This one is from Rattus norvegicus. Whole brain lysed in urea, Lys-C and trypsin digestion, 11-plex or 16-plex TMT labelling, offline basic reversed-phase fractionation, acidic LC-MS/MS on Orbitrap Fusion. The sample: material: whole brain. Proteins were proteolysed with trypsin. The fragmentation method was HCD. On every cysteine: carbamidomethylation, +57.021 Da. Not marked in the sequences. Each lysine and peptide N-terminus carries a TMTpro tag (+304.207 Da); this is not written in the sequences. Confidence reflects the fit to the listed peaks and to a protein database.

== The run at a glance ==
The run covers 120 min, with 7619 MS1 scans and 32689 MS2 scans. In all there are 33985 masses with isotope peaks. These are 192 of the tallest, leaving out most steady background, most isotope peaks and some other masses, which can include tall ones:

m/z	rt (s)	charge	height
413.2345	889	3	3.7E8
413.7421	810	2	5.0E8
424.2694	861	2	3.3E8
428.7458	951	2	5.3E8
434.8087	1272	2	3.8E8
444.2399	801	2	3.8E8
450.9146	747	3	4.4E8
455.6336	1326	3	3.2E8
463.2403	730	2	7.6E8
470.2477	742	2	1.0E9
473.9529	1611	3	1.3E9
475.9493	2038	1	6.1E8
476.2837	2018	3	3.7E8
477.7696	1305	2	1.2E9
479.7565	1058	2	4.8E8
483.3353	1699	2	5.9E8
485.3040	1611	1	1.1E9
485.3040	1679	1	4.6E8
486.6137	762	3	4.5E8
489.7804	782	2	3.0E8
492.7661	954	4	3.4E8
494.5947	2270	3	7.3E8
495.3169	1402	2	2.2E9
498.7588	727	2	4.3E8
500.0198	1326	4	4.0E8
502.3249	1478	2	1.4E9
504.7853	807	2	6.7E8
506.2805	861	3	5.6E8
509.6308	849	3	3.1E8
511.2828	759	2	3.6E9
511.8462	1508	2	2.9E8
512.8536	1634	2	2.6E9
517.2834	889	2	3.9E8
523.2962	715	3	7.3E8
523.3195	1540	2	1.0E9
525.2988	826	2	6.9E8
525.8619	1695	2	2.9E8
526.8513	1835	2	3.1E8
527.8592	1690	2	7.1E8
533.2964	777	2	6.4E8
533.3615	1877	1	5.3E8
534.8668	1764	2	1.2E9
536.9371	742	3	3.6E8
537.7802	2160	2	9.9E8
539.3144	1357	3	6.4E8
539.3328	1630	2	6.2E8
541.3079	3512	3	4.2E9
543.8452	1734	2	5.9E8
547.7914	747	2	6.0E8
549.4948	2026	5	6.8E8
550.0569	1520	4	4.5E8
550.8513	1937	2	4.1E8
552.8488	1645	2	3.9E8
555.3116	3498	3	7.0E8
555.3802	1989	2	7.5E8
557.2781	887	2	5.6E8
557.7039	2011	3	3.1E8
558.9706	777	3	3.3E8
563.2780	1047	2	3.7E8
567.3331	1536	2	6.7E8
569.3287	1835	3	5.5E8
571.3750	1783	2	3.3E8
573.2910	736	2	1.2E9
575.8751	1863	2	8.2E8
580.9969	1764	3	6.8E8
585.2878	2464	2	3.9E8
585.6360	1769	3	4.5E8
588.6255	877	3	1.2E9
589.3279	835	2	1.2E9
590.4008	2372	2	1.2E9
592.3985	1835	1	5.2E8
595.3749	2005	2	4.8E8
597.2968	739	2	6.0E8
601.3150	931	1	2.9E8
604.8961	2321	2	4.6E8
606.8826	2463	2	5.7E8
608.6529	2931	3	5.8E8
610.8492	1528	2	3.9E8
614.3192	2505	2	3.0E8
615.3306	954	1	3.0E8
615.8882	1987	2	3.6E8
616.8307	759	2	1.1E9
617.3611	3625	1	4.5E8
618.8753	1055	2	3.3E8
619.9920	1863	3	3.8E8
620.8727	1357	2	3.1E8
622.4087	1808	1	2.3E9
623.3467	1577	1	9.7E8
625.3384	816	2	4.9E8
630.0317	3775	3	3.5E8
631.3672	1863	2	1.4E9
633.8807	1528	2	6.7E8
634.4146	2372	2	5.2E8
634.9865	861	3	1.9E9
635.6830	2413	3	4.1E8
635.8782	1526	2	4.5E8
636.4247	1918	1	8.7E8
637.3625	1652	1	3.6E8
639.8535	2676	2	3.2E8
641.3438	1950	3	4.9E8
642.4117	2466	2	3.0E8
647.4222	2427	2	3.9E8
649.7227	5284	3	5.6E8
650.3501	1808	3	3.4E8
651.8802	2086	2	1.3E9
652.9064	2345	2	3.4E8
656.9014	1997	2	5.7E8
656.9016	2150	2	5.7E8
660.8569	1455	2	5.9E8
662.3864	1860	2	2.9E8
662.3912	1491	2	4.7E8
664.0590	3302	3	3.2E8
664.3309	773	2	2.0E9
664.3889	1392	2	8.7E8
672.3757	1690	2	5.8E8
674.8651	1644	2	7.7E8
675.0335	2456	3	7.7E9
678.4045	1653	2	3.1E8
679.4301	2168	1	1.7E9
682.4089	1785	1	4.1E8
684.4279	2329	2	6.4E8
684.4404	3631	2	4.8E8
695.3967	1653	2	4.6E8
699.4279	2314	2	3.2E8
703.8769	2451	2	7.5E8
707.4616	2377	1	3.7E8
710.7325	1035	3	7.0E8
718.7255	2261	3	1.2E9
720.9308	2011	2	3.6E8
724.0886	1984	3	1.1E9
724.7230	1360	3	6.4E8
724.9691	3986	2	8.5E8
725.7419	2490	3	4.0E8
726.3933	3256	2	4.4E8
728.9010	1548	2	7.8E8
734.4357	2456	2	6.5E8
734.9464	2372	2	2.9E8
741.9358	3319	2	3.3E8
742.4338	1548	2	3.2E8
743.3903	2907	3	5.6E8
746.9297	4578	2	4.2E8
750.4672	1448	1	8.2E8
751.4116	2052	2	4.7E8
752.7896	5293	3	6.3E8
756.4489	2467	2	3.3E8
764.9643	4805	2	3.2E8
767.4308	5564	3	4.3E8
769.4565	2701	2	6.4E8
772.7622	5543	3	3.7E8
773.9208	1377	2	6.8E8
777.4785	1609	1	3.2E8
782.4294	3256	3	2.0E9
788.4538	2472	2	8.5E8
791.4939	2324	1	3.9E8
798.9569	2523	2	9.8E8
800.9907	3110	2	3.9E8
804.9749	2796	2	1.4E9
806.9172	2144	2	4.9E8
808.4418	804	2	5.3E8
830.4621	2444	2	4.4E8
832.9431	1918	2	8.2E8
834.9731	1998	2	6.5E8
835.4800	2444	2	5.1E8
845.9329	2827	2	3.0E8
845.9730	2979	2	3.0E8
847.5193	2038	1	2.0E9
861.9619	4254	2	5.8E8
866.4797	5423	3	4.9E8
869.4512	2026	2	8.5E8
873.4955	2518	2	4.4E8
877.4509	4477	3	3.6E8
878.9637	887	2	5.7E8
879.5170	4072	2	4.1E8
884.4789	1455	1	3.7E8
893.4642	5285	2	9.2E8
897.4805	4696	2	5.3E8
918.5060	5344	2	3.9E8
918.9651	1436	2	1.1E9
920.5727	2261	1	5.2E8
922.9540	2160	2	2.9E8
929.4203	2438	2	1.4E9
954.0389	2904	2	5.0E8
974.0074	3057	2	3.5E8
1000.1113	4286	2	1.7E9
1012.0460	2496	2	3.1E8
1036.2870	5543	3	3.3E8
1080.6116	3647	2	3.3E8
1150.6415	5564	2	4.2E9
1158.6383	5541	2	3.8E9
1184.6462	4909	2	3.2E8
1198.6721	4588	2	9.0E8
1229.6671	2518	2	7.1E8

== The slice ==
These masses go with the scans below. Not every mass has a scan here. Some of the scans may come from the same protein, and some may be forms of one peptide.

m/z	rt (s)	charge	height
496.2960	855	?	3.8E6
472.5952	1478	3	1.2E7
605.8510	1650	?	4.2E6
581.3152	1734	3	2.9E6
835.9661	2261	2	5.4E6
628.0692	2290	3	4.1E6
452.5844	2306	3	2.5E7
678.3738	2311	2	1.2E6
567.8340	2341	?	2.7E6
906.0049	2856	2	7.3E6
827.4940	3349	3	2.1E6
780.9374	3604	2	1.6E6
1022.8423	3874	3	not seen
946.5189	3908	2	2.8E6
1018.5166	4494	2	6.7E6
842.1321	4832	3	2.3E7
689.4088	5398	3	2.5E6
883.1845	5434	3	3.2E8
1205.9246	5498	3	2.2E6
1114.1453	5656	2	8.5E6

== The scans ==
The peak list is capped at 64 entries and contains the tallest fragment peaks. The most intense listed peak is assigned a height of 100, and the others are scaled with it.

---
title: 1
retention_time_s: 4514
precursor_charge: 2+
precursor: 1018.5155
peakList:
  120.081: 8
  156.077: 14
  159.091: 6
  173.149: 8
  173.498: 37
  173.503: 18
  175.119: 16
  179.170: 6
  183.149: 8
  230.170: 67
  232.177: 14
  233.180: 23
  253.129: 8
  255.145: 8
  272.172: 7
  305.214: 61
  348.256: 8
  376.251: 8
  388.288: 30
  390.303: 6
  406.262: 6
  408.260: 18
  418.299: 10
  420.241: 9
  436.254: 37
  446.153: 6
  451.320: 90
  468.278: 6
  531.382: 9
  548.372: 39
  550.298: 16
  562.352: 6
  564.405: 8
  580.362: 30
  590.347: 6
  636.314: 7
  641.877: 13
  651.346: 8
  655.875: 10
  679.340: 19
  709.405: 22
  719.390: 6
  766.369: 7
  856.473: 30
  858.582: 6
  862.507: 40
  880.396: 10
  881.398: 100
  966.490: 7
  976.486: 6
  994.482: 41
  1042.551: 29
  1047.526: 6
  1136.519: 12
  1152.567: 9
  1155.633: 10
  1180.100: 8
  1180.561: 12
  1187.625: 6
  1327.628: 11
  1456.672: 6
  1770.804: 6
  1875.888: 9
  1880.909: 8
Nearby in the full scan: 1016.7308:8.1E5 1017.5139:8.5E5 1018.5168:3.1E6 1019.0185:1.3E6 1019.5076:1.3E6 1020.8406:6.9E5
Suggested sequence: MNESDIWFEEK
Reliability: very strong, 99%
Protein: Sorting nexin-1 (Snx1, Q99N27)
Ions assigned: 120.08 (imm(F)), 159.09 (imm(W)), 305.21 (intact tag), 408.26 (a(1)), 436.25 (b(1)), 446.15 (internal NESD), 451.32 (y(1)), 550.30 (b(2)), 562.35 (y(2)-H2O), 580.36 (y(2)), 651.35 (a(3)), 679.34 (b(3)), 709.41 (y(3)), 766.37 (b(4)), 856.47 (y(4)), 881.40 (b(5)), 966.49 (a(6)), 994.48 (b(6)), 1042.55 (y(5)), 1152.57 (a(7)), 1155.63 (y(6)), 1180.56 (b(7)), 1327.63 (b(8)), 1456.67 (b(9))

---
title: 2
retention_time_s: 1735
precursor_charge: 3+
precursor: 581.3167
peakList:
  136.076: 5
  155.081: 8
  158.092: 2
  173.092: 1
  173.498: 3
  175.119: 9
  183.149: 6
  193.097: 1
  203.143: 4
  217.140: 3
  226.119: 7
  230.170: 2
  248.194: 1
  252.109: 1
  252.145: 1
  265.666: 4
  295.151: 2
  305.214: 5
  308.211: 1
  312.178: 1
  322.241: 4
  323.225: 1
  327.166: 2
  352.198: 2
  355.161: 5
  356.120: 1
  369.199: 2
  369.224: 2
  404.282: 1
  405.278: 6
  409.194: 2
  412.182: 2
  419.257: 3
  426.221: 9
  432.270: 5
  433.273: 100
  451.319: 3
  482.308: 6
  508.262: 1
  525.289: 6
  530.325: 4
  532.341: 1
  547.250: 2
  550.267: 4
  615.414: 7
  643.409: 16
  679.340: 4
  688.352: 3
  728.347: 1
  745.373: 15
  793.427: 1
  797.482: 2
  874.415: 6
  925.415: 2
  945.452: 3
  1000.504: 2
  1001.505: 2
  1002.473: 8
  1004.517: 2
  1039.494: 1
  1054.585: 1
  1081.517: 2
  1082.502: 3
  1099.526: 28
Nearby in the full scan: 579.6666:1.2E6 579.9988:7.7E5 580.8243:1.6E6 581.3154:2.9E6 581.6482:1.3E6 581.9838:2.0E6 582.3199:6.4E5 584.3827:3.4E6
Suggested sequence: QPLPGAEGYVGGHR
Reliability: very strong, 99%
Protein: Testis expressed 2 (Tex2, G3V9L1)
Ions assigned: 136.08 (imm(Y)), 155.08 (internal PG), 158.09 (y(1)-NH3), 175.12 (y(1)), 226.12 (internal PGA), 252.11 (internal GGH), 295.15 (y(2)-NH3), 305.21 (intact tag), 312.18 (y(2)), 355.16 (internal PGAE), 369.20 (y(3)), 405.28 (a(1)), 409.19 (y(4)-NH3), 412.18 (internal PGAEG), 426.22 (y(4)), 433.27 (b(1)), 508.26 (y(5)-NH3), 525.29 (y(5)), 530.33 (b(2)), 550.27 (y(11)(2+)), 615.41 (a(3)), 643.41 (b(3)), 688.35 (y(6)), 728.35 (y(7)-NH3), 745.37 (y(7)), 797.48 (b(5)), 874.42 (y(8)), 945.45 (y(9)), 1002.47 (y(10)), 1054.59 (b(8)), 1081.52 (y(11)-H2O), 1082.50 (y(11)-NH3), 1099.53 (y(11))

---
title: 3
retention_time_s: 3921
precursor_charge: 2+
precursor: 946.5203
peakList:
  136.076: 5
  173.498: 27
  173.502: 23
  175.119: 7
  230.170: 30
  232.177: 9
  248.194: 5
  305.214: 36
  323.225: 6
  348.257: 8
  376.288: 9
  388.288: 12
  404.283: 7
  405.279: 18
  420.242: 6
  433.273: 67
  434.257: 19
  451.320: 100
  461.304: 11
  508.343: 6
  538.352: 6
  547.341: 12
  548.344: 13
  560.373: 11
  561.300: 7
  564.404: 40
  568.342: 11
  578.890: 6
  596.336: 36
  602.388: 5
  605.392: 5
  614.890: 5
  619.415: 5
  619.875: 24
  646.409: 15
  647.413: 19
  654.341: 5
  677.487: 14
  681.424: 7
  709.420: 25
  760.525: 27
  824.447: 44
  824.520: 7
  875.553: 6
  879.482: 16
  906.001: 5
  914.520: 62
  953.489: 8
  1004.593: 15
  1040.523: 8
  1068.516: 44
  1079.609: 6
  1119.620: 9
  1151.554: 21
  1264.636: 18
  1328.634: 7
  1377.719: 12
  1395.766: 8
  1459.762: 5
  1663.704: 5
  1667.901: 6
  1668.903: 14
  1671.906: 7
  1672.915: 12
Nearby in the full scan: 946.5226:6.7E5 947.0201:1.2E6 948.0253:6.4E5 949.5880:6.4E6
Suggested sequence: QYLDEDM[+15.9949]LLK
Reliability: very strong, 99%
Protein: Secretogranin-2 (Scg2, P10362)
Ions assigned: 136.08 (imm(Y)), 305.21 (intact tag), 405.28 (a(1)), 433.27 (b(1)), 451.32 (y(1)), 564.40 (y(2)), 568.34 (a(2)), 596.34 (b(2)), 677.49 (y(3)), 681.42 (a(3)), 709.42 (b(3)), 760.53 (y(4)-CH4SO), 824.45 (b(4)), 824.52 (y(4)), 875.55 (y(5)-CH4SO), 914.52 (precursor-CH4SO(2+)), 953.49 (b(5)), 1004.59 (y(6)-CH4SO), 1040.52 (a(6)), 1068.52 (b(6)), 1119.62 (y(7)-CH4SO), 1151.55 (b(7)-CH4SO), 1264.64 (b(8)-CH4SO), 1328.63 (b(8)), 1377.72 (b(9)-CH4SO), 1395.77 (y(9)-CH4SO), 1459.76 (y(9))

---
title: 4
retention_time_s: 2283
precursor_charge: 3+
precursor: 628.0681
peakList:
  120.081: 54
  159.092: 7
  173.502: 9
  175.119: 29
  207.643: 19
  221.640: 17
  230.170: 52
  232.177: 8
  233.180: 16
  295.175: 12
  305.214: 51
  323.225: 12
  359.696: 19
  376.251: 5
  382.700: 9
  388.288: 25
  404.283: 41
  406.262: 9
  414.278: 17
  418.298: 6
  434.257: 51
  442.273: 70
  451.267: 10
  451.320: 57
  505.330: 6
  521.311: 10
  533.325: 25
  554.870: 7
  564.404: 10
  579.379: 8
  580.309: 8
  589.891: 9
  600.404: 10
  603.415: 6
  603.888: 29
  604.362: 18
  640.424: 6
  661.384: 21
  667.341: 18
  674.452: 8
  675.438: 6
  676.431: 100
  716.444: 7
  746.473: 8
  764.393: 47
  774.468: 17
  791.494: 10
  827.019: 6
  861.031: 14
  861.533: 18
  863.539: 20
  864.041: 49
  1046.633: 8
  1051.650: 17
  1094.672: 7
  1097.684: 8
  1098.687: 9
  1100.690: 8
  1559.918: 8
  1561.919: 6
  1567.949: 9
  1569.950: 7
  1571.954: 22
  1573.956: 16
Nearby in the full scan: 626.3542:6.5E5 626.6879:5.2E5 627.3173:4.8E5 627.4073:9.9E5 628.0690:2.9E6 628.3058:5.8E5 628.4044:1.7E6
Suggested sequence: EVAGLKPQK
Reliability: very strong, 99%
Protein: Protein phosphatase 1 regulatory subunit 16A (Ppp1r16a, A6HSC4)
Ions assigned: 305.21 (intact tag), 406.26 (a(1)), 434.26 (b(1)), 451.32 (y(1)), 505.33 (a(2)), 533.33 (b(2)), 554.87 (y(4)(2+)), 579.38 (y(2)), 603.42 (internal GLK), 603.89 (b(6)(2+)), 604.36 (b(3)), 661.38 (b(4)), 674.45 (internal AGLK), 675.44 (y(7)(2+)), 676.43 (y(3)), 716.44 (b(8)(2+)), 746.47 (a(5)), 774.47 (b(5))

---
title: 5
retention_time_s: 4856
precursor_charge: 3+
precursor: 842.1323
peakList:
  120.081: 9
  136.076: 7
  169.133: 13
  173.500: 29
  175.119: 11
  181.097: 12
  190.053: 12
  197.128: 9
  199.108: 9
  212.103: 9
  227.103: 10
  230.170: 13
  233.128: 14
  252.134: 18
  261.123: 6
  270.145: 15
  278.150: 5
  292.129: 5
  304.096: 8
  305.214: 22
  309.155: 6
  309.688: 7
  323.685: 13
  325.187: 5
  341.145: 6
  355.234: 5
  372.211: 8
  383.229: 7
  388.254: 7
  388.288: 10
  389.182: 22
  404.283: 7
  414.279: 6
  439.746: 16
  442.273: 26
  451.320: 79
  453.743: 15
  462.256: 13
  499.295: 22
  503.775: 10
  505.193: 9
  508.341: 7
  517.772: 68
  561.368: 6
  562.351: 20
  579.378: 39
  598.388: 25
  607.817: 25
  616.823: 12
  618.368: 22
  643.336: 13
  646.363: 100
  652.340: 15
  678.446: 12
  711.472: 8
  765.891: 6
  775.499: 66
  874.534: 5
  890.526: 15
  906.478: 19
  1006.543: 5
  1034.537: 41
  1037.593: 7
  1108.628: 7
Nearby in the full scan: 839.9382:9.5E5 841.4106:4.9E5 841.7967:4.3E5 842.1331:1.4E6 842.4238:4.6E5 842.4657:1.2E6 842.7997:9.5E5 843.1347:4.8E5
Suggested sequence: HGFPYQPTALAFDPVQK
Reliability: very strong, 99%
Protein: Syntaxin binding protein 5L (Stxbp5l, D3ZU84)
Ions assigned: 120.08 (imm(F)), 136.08 (imm(Y)), 169.13 (internal PV-CO), 181.10 (internal PT-H2O), 197.13 (internal PV), 199.11 (internal PT), 233.13 (internal PY-CO), 252.13 (internal PTA-H2O), 261.12 (internal PY), 270.15 (internal PTA), 292.13 (internal YQ), 305.21 (intact tag), 323.69 (b(3)(2+)), 325.19 (internal PVQ), 372.21 (b(4)(2+)), 383.23 (internal PTAL), 388.25 (y(4)(2+)), 389.18 (internal PYQ), 414.28 (a(1)), 442.27 (b(1)), 451.32 (y(1)), 453.74 (b(5)(2+)), 499.30 (b(2)), 517.77 (b(6)(2+)), 561.37 (y(2)-H2O), 562.35 (y(2)-NH3), 579.38 (y(2)), 607.82 (b(8)-H2O(2+)), 616.82 (b(8)(2+)), 618.37 (a(3)), 643.34 (b(9)-H2O(2+)), 646.36 (b(3)), 652.34 (b(9)(2+)), 678.45 (y(3)), 775.50 (y(4)), 890.53 (y(5)), 906.48 (b(5)), 1006.54 (a(6)), 1034.54 (b(6)), 1037.59 (y(6)), 1108.63 (y(7))

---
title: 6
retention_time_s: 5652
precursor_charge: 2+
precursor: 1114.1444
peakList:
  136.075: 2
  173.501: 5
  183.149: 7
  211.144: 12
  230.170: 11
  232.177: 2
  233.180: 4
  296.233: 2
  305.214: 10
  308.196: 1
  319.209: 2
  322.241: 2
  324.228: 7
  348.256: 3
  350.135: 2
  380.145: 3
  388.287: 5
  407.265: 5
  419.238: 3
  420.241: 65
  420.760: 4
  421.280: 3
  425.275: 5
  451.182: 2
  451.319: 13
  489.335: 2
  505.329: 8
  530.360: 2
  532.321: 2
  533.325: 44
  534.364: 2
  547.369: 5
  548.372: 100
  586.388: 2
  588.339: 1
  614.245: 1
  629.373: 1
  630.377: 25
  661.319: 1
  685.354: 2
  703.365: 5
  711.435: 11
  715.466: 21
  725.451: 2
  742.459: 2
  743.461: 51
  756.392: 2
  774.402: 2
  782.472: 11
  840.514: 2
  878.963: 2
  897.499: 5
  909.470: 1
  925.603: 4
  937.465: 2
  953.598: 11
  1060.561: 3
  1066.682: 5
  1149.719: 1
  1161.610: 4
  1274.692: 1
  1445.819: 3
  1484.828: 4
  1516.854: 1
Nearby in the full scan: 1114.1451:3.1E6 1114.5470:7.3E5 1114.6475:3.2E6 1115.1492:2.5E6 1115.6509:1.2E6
Suggested sequence: DLPIPLITYDAYPK
Reliability: very strong, 99%
Protein: N-chimaerin (Chn1, P30337)
Ions assigned: 136.08 (imm(Y)), 183.15 (internal LP-CO), 211.14 (internal LP), 305.21 (intact tag), 308.20 (internal PIP), 324.23 (internal LPI), 350.14 (internal YDA), 380.15 (internal TYD), 420.24 (b(1)), 421.28 (internal LPIP), 425.28 (internal PLIT), 451.18 (internal TYDA), 451.32 (y(1)), 505.33 (a(2)), 530.36 (y(2)-H2O), 533.33 (b(2)), 534.36 (internal PIPLI), 548.37 (y(2)), 588.34 (internal PLITY), 630.38 (b(3)), 703.37 (internal PLITYD), 711.44 (y(3)), 715.47 (a(4)), 725.45 (b(4)-H2O), 743.46 (b(4)), 782.47 (y(4)), 840.51 (b(5)), 897.50 (y(5)), 925.60 (a(6)), 953.60 (b(6)), 1060.56 (y(6)), 1066.68 (b(7)), 1149.72 (b(8)-H2O), 1161.61 (y(7)), 1274.69 (y(8)), 1445.82 (b(10)), 1484.83 (y(10)), 1516.85 (b(11))

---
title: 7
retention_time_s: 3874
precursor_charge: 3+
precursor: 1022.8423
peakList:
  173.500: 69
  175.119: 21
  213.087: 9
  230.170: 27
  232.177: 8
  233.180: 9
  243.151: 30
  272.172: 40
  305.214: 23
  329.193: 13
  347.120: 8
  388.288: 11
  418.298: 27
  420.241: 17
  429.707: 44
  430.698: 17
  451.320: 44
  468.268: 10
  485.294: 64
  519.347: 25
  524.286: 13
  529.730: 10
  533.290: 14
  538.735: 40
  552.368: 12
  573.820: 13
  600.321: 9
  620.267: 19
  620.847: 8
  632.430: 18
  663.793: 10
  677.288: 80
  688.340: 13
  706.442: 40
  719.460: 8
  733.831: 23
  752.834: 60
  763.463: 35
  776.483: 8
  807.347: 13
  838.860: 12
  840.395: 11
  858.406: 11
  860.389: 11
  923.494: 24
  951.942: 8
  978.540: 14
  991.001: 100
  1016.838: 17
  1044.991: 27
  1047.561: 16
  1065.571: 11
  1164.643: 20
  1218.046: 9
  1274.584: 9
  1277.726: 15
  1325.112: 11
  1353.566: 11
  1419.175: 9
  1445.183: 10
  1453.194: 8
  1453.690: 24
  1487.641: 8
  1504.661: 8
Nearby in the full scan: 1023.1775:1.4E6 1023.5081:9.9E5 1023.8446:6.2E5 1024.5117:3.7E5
Suggested sequence: LTLSGSDSVILGDTTNGASDEEDGRPR
Reliability: very strong, 99%
Protein: Serine incorporator 3 (Serinc3, Q5U2V2)
Ions assigned: 175.12 (y(1)), 243.15 (y(4)(2+)), 272.17 (y(2)), 305.21 (intact tag), 347.12 (internal SGSD), 418.30 (b(1)), 429.71 (y(7)(2+)), 468.27 (y(4)-NH3), 485.29 (y(4)), 519.35 (b(2)), 600.32 (y(5)), 632.43 (b(3)), 719.46 (b(4)), 752.83 (y(14)(2+)), 776.48 (b(5)), 838.86 (y(16)(2+)), 840.40 (y(7)-H2O), 858.41 (y(7)), 951.94 (y(18)(2+)), 978.54 (b(7)), 1016.84 (precursor-H2O(3+)), 1044.99 (y(20)(2+)), 1047.56 (b(8)-H2O), 1065.57 (b(8)), 1164.64 (b(9)), 1218.05 (y(24)(2+)), 1274.58 (y(25)(2+)), 1277.73 (b(10)), 1325.11 (y(26)(2+)), 1487.64 (y(14)-NH3), 1504.66 (y(14))
Probable co-eluting peptide: DMHGDSEYNIM[+15.9949]FGPDICGPGTK (3+, m/z 1022.48): 451.32 (y(1)), 552.37 (y(2)), 688.34 (b(3)), 706.44 (y(4)), 763.46 (y(5)), 860.39 (b(5)), 923.49 (y(6)), 1353.57 (b(9))

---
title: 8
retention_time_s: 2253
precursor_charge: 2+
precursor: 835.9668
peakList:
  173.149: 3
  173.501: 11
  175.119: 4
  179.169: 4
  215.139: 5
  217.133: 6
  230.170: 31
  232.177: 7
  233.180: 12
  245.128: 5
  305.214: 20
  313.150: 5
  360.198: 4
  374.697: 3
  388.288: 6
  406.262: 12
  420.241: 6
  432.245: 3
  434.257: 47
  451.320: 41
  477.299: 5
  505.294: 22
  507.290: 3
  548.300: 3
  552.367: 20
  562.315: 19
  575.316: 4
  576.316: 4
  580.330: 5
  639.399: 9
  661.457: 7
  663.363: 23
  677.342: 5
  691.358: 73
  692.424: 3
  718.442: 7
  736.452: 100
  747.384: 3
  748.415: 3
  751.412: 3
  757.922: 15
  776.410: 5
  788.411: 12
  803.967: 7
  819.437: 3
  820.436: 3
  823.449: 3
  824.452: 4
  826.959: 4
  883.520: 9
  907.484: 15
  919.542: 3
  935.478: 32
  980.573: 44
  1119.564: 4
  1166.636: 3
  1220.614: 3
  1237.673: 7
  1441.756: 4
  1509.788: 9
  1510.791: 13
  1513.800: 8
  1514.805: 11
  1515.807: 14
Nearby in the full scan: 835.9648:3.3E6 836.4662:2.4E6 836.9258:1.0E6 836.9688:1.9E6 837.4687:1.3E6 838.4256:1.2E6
Suggested sequence: EAGEPFPSTK
Reliability: very strong, 99%
Protein: Apoptosis-associated tyrosine kinase (Aatk, A0ABK0M0C0)
Ions assigned: 217.13 (internal PF-CO), 245.13 (internal PF), 305.21 (intact tag), 406.26 (a(1)), 434.26 (b(1)), 451.32 (y(1)), 477.30 (a(2)), 505.29 (b(2)), 552.37 (y(2)), 562.32 (b(3)), 639.40 (y(3)), 663.36 (a(4)), 691.36 (b(4)), 718.44 (y(4)-H2O), 736.45 (y(4)), 788.41 (b(5)), 826.96 (precursor-H2O(2+)), 883.52 (y(5)), 907.48 (a(6)), 935.48 (b(6)), 980.57 (y(6)), 1119.56 (b(8)), 1166.64 (y(8)), 1220.61 (b(9)), 1237.67 (y(9))

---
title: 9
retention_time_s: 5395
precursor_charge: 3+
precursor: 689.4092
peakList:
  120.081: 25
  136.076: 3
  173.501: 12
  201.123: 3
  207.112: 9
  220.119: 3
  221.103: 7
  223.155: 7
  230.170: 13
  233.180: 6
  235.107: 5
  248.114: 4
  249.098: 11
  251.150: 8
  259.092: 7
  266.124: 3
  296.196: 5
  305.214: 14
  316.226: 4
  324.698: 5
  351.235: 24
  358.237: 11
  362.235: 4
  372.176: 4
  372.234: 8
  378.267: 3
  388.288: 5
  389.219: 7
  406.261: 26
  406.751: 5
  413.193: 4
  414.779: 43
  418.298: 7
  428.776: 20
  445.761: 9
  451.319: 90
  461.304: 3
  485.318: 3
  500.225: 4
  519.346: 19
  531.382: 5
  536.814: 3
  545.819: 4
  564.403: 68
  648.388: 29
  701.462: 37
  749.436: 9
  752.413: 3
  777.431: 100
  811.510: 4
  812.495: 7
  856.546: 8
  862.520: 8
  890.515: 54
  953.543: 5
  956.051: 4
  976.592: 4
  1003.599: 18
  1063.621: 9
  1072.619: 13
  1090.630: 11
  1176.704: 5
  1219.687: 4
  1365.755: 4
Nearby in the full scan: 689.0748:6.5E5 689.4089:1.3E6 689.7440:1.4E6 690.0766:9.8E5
Suggested sequence: TIEEIISFQHLK
Reliability: very strong, 99%
Protein: Volume-regulated anion channel subunit LRRC8D (Lrrc8d, Q5U308)
Ions assigned: 120.08 (imm(F)), 201.12 (internal IS), 207.11 (internal SF-CO), 223.16 (internal HL-CO), 235.11 (internal SF), 251.15 (internal HL), 259.09 (internal EE), 266.12 (internal QH), 305.21 (intact tag), 351.24 (y(3)(2+)), 372.18 (internal IEE), 378.27 (a(1)), 406.26 (b(1)), 406.75 (y(4)-NH3(2+)), 413.19 (internal FQH), 451.32 (y(1)), 500.23 (internal SFQH), 519.35 (b(2)), 564.40 (y(2)), 648.39 (b(3)), 701.46 (y(3)), 749.44 (a(4)), 777.43 (b(4)), 811.51 (y(4)-H2O), 812.50 (y(4)-NH3), 862.52 (a(5)), 890.52 (b(5)), 976.59 (y(5)), 1003.60 (b(6)), 1063.62 (y(6)), 1072.62 (b(7)-H2O), 1090.63 (b(7)), 1176.70 (y(7)), 1219.69 (b(8)-H2O), 1365.76 (b(9))

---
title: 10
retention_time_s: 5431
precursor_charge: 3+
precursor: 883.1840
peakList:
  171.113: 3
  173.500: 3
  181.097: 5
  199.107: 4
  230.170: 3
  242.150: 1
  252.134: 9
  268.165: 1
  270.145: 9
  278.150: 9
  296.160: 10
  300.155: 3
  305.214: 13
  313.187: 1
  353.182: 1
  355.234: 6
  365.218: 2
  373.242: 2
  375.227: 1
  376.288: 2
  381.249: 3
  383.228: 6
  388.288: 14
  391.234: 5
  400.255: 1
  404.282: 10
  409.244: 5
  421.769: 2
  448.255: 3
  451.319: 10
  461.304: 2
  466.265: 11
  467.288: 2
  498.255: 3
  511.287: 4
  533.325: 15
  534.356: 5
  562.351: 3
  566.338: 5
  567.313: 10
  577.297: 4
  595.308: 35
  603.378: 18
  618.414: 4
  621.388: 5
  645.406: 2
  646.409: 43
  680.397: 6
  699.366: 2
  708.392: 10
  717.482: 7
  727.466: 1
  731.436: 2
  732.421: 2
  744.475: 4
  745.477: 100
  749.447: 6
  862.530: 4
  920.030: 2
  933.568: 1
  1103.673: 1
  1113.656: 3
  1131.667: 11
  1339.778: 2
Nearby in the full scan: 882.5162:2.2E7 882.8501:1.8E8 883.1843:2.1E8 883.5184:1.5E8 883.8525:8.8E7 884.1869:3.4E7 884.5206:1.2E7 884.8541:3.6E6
Suggested sequence: VELVPPTLGEIPTAIQSM[+15.9949]K
Reliability: strong, 90%
Protein: ATP synthase F(0) complex subunit g, mitochondrial (Atp5mg, Q6PDU7)
Ions assigned: 252.13 (internal PTA-H2O), 270.15 (internal PTA), 278.15 (internal PPT-H2O), 296.16 (internal PPT), 300.16 (internal LGE), 305.21 (intact tag), 313.19 (internal AIQ), 376.29 (a(1)), 383.23 (internal IPTA), 404.28 (b(1)), 409.24 (internal PPTL), 451.32 (y(1)), 466.27 (internal PPTLG), 498.26 (internal PTLGE), 511.29 (internal PTAIQ), 533.33 (b(2)), 534.36 (y(2)-CH4SO), 595.31 (internal PPTLGE), 618.41 (a(3)), 621.39 (y(3)-CH4SO), 646.41 (b(3)), 717.48 (a(4)), 727.47 (b(4)-H2O), 745.48 (b(4)), 749.45 (y(4)-CH4SO), 862.53 (y(5)-CH4SO), 933.57 (y(6)-CH4SO), 1131.67 (y(8)-CH4SO), 1339.78 (b(10))

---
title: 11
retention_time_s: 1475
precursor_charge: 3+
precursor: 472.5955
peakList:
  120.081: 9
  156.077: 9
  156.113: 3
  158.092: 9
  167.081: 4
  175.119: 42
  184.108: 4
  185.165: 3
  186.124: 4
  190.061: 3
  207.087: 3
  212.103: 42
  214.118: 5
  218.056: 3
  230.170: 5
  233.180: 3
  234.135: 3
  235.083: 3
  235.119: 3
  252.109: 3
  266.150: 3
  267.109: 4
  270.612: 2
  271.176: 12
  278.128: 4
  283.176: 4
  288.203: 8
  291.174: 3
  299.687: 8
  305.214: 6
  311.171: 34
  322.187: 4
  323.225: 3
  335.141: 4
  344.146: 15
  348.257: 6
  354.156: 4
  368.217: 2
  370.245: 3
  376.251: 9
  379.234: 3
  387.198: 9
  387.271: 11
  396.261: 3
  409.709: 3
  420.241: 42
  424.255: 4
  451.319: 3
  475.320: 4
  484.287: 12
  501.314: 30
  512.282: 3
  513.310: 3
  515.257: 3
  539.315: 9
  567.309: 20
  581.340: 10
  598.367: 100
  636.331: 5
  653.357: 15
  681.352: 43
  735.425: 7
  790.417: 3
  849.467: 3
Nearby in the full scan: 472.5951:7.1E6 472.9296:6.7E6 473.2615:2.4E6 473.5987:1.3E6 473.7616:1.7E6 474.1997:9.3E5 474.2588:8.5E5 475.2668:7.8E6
Suggested sequence: DFNHPNVIR
Reliability: very strong, 99%
Protein: Tyrosine-protein kinase Mer (Mertk, P57097)
Ions assigned: 120.08 (imm(F)), 158.09 (y(1)-NH3), 175.12 (y(1)), 184.11 (internal PN-CO), 186.12 (internal NV-CO), 212.10 (internal PN), 214.12 (internal NV), 235.12 (internal HP), 252.11 (internal NH), 271.18 (y(2)-NH3), 288.20 (y(2)), 291.17 (y(5)-NH3(2+)), 299.69 (y(5)(2+)), 305.21 (intact tag), 311.17 (internal PNV), 368.22 (y(6)(2+)), 370.25 (y(3)-NH3), 387.27 (y(3)), 409.71 (b(4)(2+)), 420.24 (b(1)), 424.26 (internal PNVI), 484.29 (y(4)-NH3), 501.31 (y(4)), 515.26 (b(6)(2+)), 539.32 (a(2)), 567.31 (b(2)), 581.34 (y(5)-NH3), 598.37 (y(5)), 653.36 (a(3)), 681.35 (b(3)), 735.43 (y(6)), 849.47 (y(7))

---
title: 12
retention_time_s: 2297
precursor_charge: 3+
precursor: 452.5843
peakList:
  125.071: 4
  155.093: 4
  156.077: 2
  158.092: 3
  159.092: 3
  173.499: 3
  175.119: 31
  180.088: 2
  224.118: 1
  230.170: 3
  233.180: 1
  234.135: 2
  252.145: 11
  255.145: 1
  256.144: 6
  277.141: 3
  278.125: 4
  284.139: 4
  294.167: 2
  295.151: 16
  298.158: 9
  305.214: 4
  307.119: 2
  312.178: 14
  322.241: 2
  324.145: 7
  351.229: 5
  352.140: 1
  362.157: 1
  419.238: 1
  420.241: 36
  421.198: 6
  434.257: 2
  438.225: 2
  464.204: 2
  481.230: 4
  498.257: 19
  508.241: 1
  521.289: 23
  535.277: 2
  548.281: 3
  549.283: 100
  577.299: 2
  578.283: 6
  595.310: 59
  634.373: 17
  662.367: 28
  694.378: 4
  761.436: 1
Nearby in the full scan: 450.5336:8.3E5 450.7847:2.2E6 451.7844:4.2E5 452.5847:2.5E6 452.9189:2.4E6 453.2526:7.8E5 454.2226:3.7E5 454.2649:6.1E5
Suggested sequence: DEIVPWHR
Reliability: very strong, 99%
Protein: Palmitoyl-protein thioesterase ABHD10, mitochondrial (Abhd10, Q5I0K5)
Ions assigned: 158.09 (y(1)-NH3), 159.09 (imm(W)), 175.12 (y(1)), 256.14 (internal PW-CO), 284.14 (internal PW), 294.17 (y(2)-H2O), 295.15 (y(2)-NH3), 298.16 (y(4)(2+)), 305.21 (intact tag), 312.18 (y(2)), 324.15 (internal WH), 420.24 (b(1)), 421.20 (internal PWH), 481.23 (y(3)-NH3), 498.26 (y(3)), 521.29 (a(2)), 549.28 (b(2)), 577.30 (y(4)-H2O), 578.28 (y(4)-NH3), 595.31 (y(4)), 634.37 (a(3)), 662.37 (b(3)), 694.38 (y(5)), 761.44 (b(4))

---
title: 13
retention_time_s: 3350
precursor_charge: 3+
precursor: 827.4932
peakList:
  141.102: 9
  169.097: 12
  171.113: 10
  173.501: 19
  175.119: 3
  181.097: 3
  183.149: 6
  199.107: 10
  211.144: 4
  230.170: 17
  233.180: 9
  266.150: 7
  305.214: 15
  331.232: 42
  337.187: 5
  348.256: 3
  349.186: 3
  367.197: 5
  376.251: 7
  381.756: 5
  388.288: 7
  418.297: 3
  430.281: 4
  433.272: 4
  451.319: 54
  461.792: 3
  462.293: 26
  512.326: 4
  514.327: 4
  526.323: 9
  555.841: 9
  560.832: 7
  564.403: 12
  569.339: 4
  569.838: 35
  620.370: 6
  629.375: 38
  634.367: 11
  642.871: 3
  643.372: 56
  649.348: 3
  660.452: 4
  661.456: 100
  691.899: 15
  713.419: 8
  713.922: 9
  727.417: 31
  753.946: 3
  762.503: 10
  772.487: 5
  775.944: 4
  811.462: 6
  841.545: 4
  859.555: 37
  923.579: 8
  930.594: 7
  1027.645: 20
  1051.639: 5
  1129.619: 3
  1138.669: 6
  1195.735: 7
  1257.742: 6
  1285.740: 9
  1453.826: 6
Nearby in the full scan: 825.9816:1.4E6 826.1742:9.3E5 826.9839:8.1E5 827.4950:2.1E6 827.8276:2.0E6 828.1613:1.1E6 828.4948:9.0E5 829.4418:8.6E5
Suggested sequence: AKDQSFPAPAPTPLK
Reliability: very strong, 99%
Protein: Microtubule-associated protein 6 (Map6, Q63560)
Ions assigned: 141.10 (internal PA-CO), 169.10 (internal PA), 171.11 (internal PT-CO), 181.10 (internal PT-H2O), 183.15 (internal PL-CO), 199.11 (internal PT), 211.14 (internal PL), 266.15 (internal PAP), 305.21 (intact tag), 331.23 (y(3)(2+)), 337.19 (internal PAPA), 348.26 (a(1)), 367.20 (internal PAPT), 376.25 (b(1)), 381.76 (y(4)(2+)), 430.28 (y(5)(2+)), 451.32 (y(1)), 462.29 (b(3)(2+)), 514.33 (y(7)(2+)), 526.32 (b(4)(2+)), 560.83 (b(5)-H2O(2+)), 564.40 (y(2)), 569.84 (b(5)(2+)), 634.37 (b(6)-H2O(2+)), 643.37 (b(6)(2+)), 661.46 (y(3)), 691.90 (b(7)(2+)), 727.42 (b(8)(2+)), 762.50 (y(4)), 775.94 (b(9)(2+)), 811.46 (b(10)(2+)), 841.55 (y(5)-H2O), 859.56 (y(5)), 923.58 (b(3)), 930.59 (y(6)), 1027.65 (y(7)), 1051.64 (b(4)), 1138.67 (b(5)), 1195.74 (y(9)), 1257.74 (a(6)), 1285.74 (b(6)), 1453.83 (b(8))

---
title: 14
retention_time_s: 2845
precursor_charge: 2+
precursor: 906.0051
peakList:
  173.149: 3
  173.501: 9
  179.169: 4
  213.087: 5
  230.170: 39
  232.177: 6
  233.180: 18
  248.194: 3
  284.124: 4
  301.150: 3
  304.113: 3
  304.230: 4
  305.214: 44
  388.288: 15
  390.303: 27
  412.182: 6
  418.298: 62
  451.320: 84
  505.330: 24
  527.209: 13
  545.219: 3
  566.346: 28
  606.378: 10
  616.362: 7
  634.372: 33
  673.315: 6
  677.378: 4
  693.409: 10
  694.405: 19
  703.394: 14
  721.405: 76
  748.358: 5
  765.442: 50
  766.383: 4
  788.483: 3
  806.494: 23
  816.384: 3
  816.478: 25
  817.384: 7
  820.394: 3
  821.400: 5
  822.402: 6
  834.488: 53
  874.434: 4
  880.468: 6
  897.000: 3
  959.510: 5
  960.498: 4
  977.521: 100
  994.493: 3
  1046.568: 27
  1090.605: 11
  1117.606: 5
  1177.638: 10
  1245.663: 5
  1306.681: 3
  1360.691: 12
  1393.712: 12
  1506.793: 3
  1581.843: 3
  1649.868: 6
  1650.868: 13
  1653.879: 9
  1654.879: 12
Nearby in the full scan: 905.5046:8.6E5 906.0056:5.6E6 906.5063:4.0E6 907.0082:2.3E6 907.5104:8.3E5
Suggested sequence: LSESLPDAQDK
Reliability: very strong, 99%
Protein: Tyrosine-protein kinase Mer (Mertk, P57097)
Ions assigned: 213.09 (internal PD), 284.12 (internal PDA), 304.11 (internal SES), 305.21 (intact tag), 390.30 (a(1)), 412.18 (internal PDAQ), 418.30 (b(1)), 451.32 (y(1)), 505.33 (b(2)), 527.21 (internal PDAQD), 566.35 (y(2)), 606.38 (a(3)), 616.36 (b(3)-H2O), 634.37 (b(3)), 677.38 (y(3)-NH3), 693.41 (a(4)), 694.41 (y(3)), 703.39 (b(4)-H2O), 721.41 (b(4)), 765.44 (y(4)), 806.49 (a(5)), 816.48 (b(5)-H2O), 834.49 (b(5)), 880.47 (y(5)), 897.00 (precursor-H2O(2+)), 959.51 (y(6)-H2O), 960.50 (y(6)-NH3), 977.52 (y(6)), 1046.57 (b(7)), 1090.61 (y(7)), 1117.61 (b(8)), 1177.64 (y(8)), 1245.66 (b(9)), 1306.68 (y(9)), 1360.69 (b(10)), 1393.71 (y(10))

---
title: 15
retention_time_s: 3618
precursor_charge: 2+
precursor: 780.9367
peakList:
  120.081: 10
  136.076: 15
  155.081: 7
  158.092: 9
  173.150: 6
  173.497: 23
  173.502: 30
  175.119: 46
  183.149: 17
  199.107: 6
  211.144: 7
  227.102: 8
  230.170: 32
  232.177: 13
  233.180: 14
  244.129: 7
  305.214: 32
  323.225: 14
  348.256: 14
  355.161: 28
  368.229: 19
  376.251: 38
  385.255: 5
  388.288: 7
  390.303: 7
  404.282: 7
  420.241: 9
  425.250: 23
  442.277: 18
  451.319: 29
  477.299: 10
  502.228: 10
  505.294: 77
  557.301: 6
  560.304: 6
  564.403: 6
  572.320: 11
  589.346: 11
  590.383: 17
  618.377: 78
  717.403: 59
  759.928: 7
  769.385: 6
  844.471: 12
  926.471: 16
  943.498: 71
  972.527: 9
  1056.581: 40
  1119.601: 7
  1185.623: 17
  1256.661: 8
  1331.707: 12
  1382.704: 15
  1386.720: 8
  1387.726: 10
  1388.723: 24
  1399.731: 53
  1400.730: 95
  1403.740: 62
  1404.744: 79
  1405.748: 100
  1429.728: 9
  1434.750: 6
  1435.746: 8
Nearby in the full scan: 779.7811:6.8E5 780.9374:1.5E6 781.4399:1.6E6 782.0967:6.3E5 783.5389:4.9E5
Suggested sequence: AEIPEQFGPIR
Reliability: very strong, 99%
Protein: Echinoderm microtubule-associated protein-like 1 (Eml1, Q4V8C3)
Ions assigned: 120.08 (imm(F)), 155.08 (internal GP), 158.09 (y(1)-NH3), 175.12 (y(1)), 183.15 (internal IP-CO), 199.11 (internal PE-CO), 211.14 (internal IP), 227.10 (internal PE), 305.21 (intact tag), 348.26 (a(1)), 355.16 (internal PEQ), 368.23 (y(3)-NH3), 376.25 (b(1)), 385.26 (y(3)), 425.25 (y(4)-NH3), 442.28 (y(4)), 477.30 (a(2)), 502.23 (internal PEQF), 505.29 (b(2)), 572.32 (y(5)-NH3), 589.35 (y(5)), 590.38 (a(3)), 618.38 (b(3)), 717.40 (y(6)), 844.47 (b(5)), 926.47 (y(8)-NH3), 943.50 (y(8)), 972.53 (b(6)), 1056.58 (y(9)), 1119.60 (b(7)), 1185.62 (y(10))

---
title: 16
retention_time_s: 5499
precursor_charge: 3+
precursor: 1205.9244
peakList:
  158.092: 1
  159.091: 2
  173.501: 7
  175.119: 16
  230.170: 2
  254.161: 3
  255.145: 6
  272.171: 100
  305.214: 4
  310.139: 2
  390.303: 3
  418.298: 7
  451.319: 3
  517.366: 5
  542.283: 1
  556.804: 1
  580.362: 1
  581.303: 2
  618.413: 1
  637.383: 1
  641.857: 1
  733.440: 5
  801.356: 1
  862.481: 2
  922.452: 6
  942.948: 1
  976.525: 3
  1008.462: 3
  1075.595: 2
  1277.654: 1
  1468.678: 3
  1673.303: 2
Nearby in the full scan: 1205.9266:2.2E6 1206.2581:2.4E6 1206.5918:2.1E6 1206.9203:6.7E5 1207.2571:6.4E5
Suggested sequence: LVTDENVSDNWAIDSSAVSDWNVGRPPDPR
Reliability: strong, 90%
Protein: Low molecular weight phosphotyrosine protein phosphatase (Acp1, A0ABK0L3H8)
Ions assigned: 158.09 (y(1)-NH3), 159.09 (imm(W)), 175.12 (y(1)), 254.16 (y(2)-H2O), 255.15 (y(2)-NH3), 272.17 (y(2)), 305.21 (intact tag), 310.14 (internal PPD), 390.30 (a(1)), 418.30 (b(1)), 517.37 (b(2)), 581.30 (y(5)), 618.41 (b(3)), 733.44 (b(4)), 862.48 (b(5)), 976.53 (b(6)), 1075.60 (b(7)), 1277.65 (b(9))

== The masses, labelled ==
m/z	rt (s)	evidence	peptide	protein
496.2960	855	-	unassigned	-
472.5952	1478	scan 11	DFNHPNVIR	Mertk
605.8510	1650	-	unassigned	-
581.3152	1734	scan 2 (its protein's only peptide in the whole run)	QPLPGAEGYVGGHR	Tex2 (rests on one peptide)
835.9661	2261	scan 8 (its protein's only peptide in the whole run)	EAGEPFPSTK	Aatk (rests on one peptide)
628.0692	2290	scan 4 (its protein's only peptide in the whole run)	EVAGLKPQK	Ppp1r16a (rests on one peptide)
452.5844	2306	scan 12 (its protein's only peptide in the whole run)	DEIVPWHR	Abhd10 (rests on one peptide)
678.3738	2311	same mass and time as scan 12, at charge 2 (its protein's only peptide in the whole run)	DEIVPWHR	Abhd10 (rests on one peptide)
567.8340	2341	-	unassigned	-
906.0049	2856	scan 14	LSESLPDAQDK	Mertk
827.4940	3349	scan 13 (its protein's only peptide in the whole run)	AKDQSFPAPAPTPLK	Map6 (rests on one peptide)
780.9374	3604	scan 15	AEIPEQFGPIR	Eml1
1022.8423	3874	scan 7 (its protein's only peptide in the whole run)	LTLSGSDSVILGDTTNGASDEEDGRPR	Serinc3 (rests on one peptide)
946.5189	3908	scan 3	QYLDEDM[+15.9949]LLK	Scg2
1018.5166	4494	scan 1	MNESDIWFEEK	Snx1
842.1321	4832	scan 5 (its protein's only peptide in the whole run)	HGFPYQPTALAFDPVQK	Stxbp5l (rests on one peptide)
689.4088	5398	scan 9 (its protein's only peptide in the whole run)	TIEEIISFQHLK	Lrrc8d (rests on one peptide)
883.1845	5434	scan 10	VELVPPTLGEIPTAIQSM[+15.9949]K	Atp5mg
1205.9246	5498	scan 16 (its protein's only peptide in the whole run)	LVTDENVSDNWAIDSSAVSDWNVGRPPDPR	Acp1 (rests on one peptide)
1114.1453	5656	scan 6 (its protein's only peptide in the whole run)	DLPIPLITYDAYPK	Chn1 (rests on one peptide)

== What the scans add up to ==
- Scans 11 and 14: 2 peptides of Tyrosine-protein kinase Mer (Mertk, P57097). These scans cover residues 638-646 and 852-862 of its 994 residues.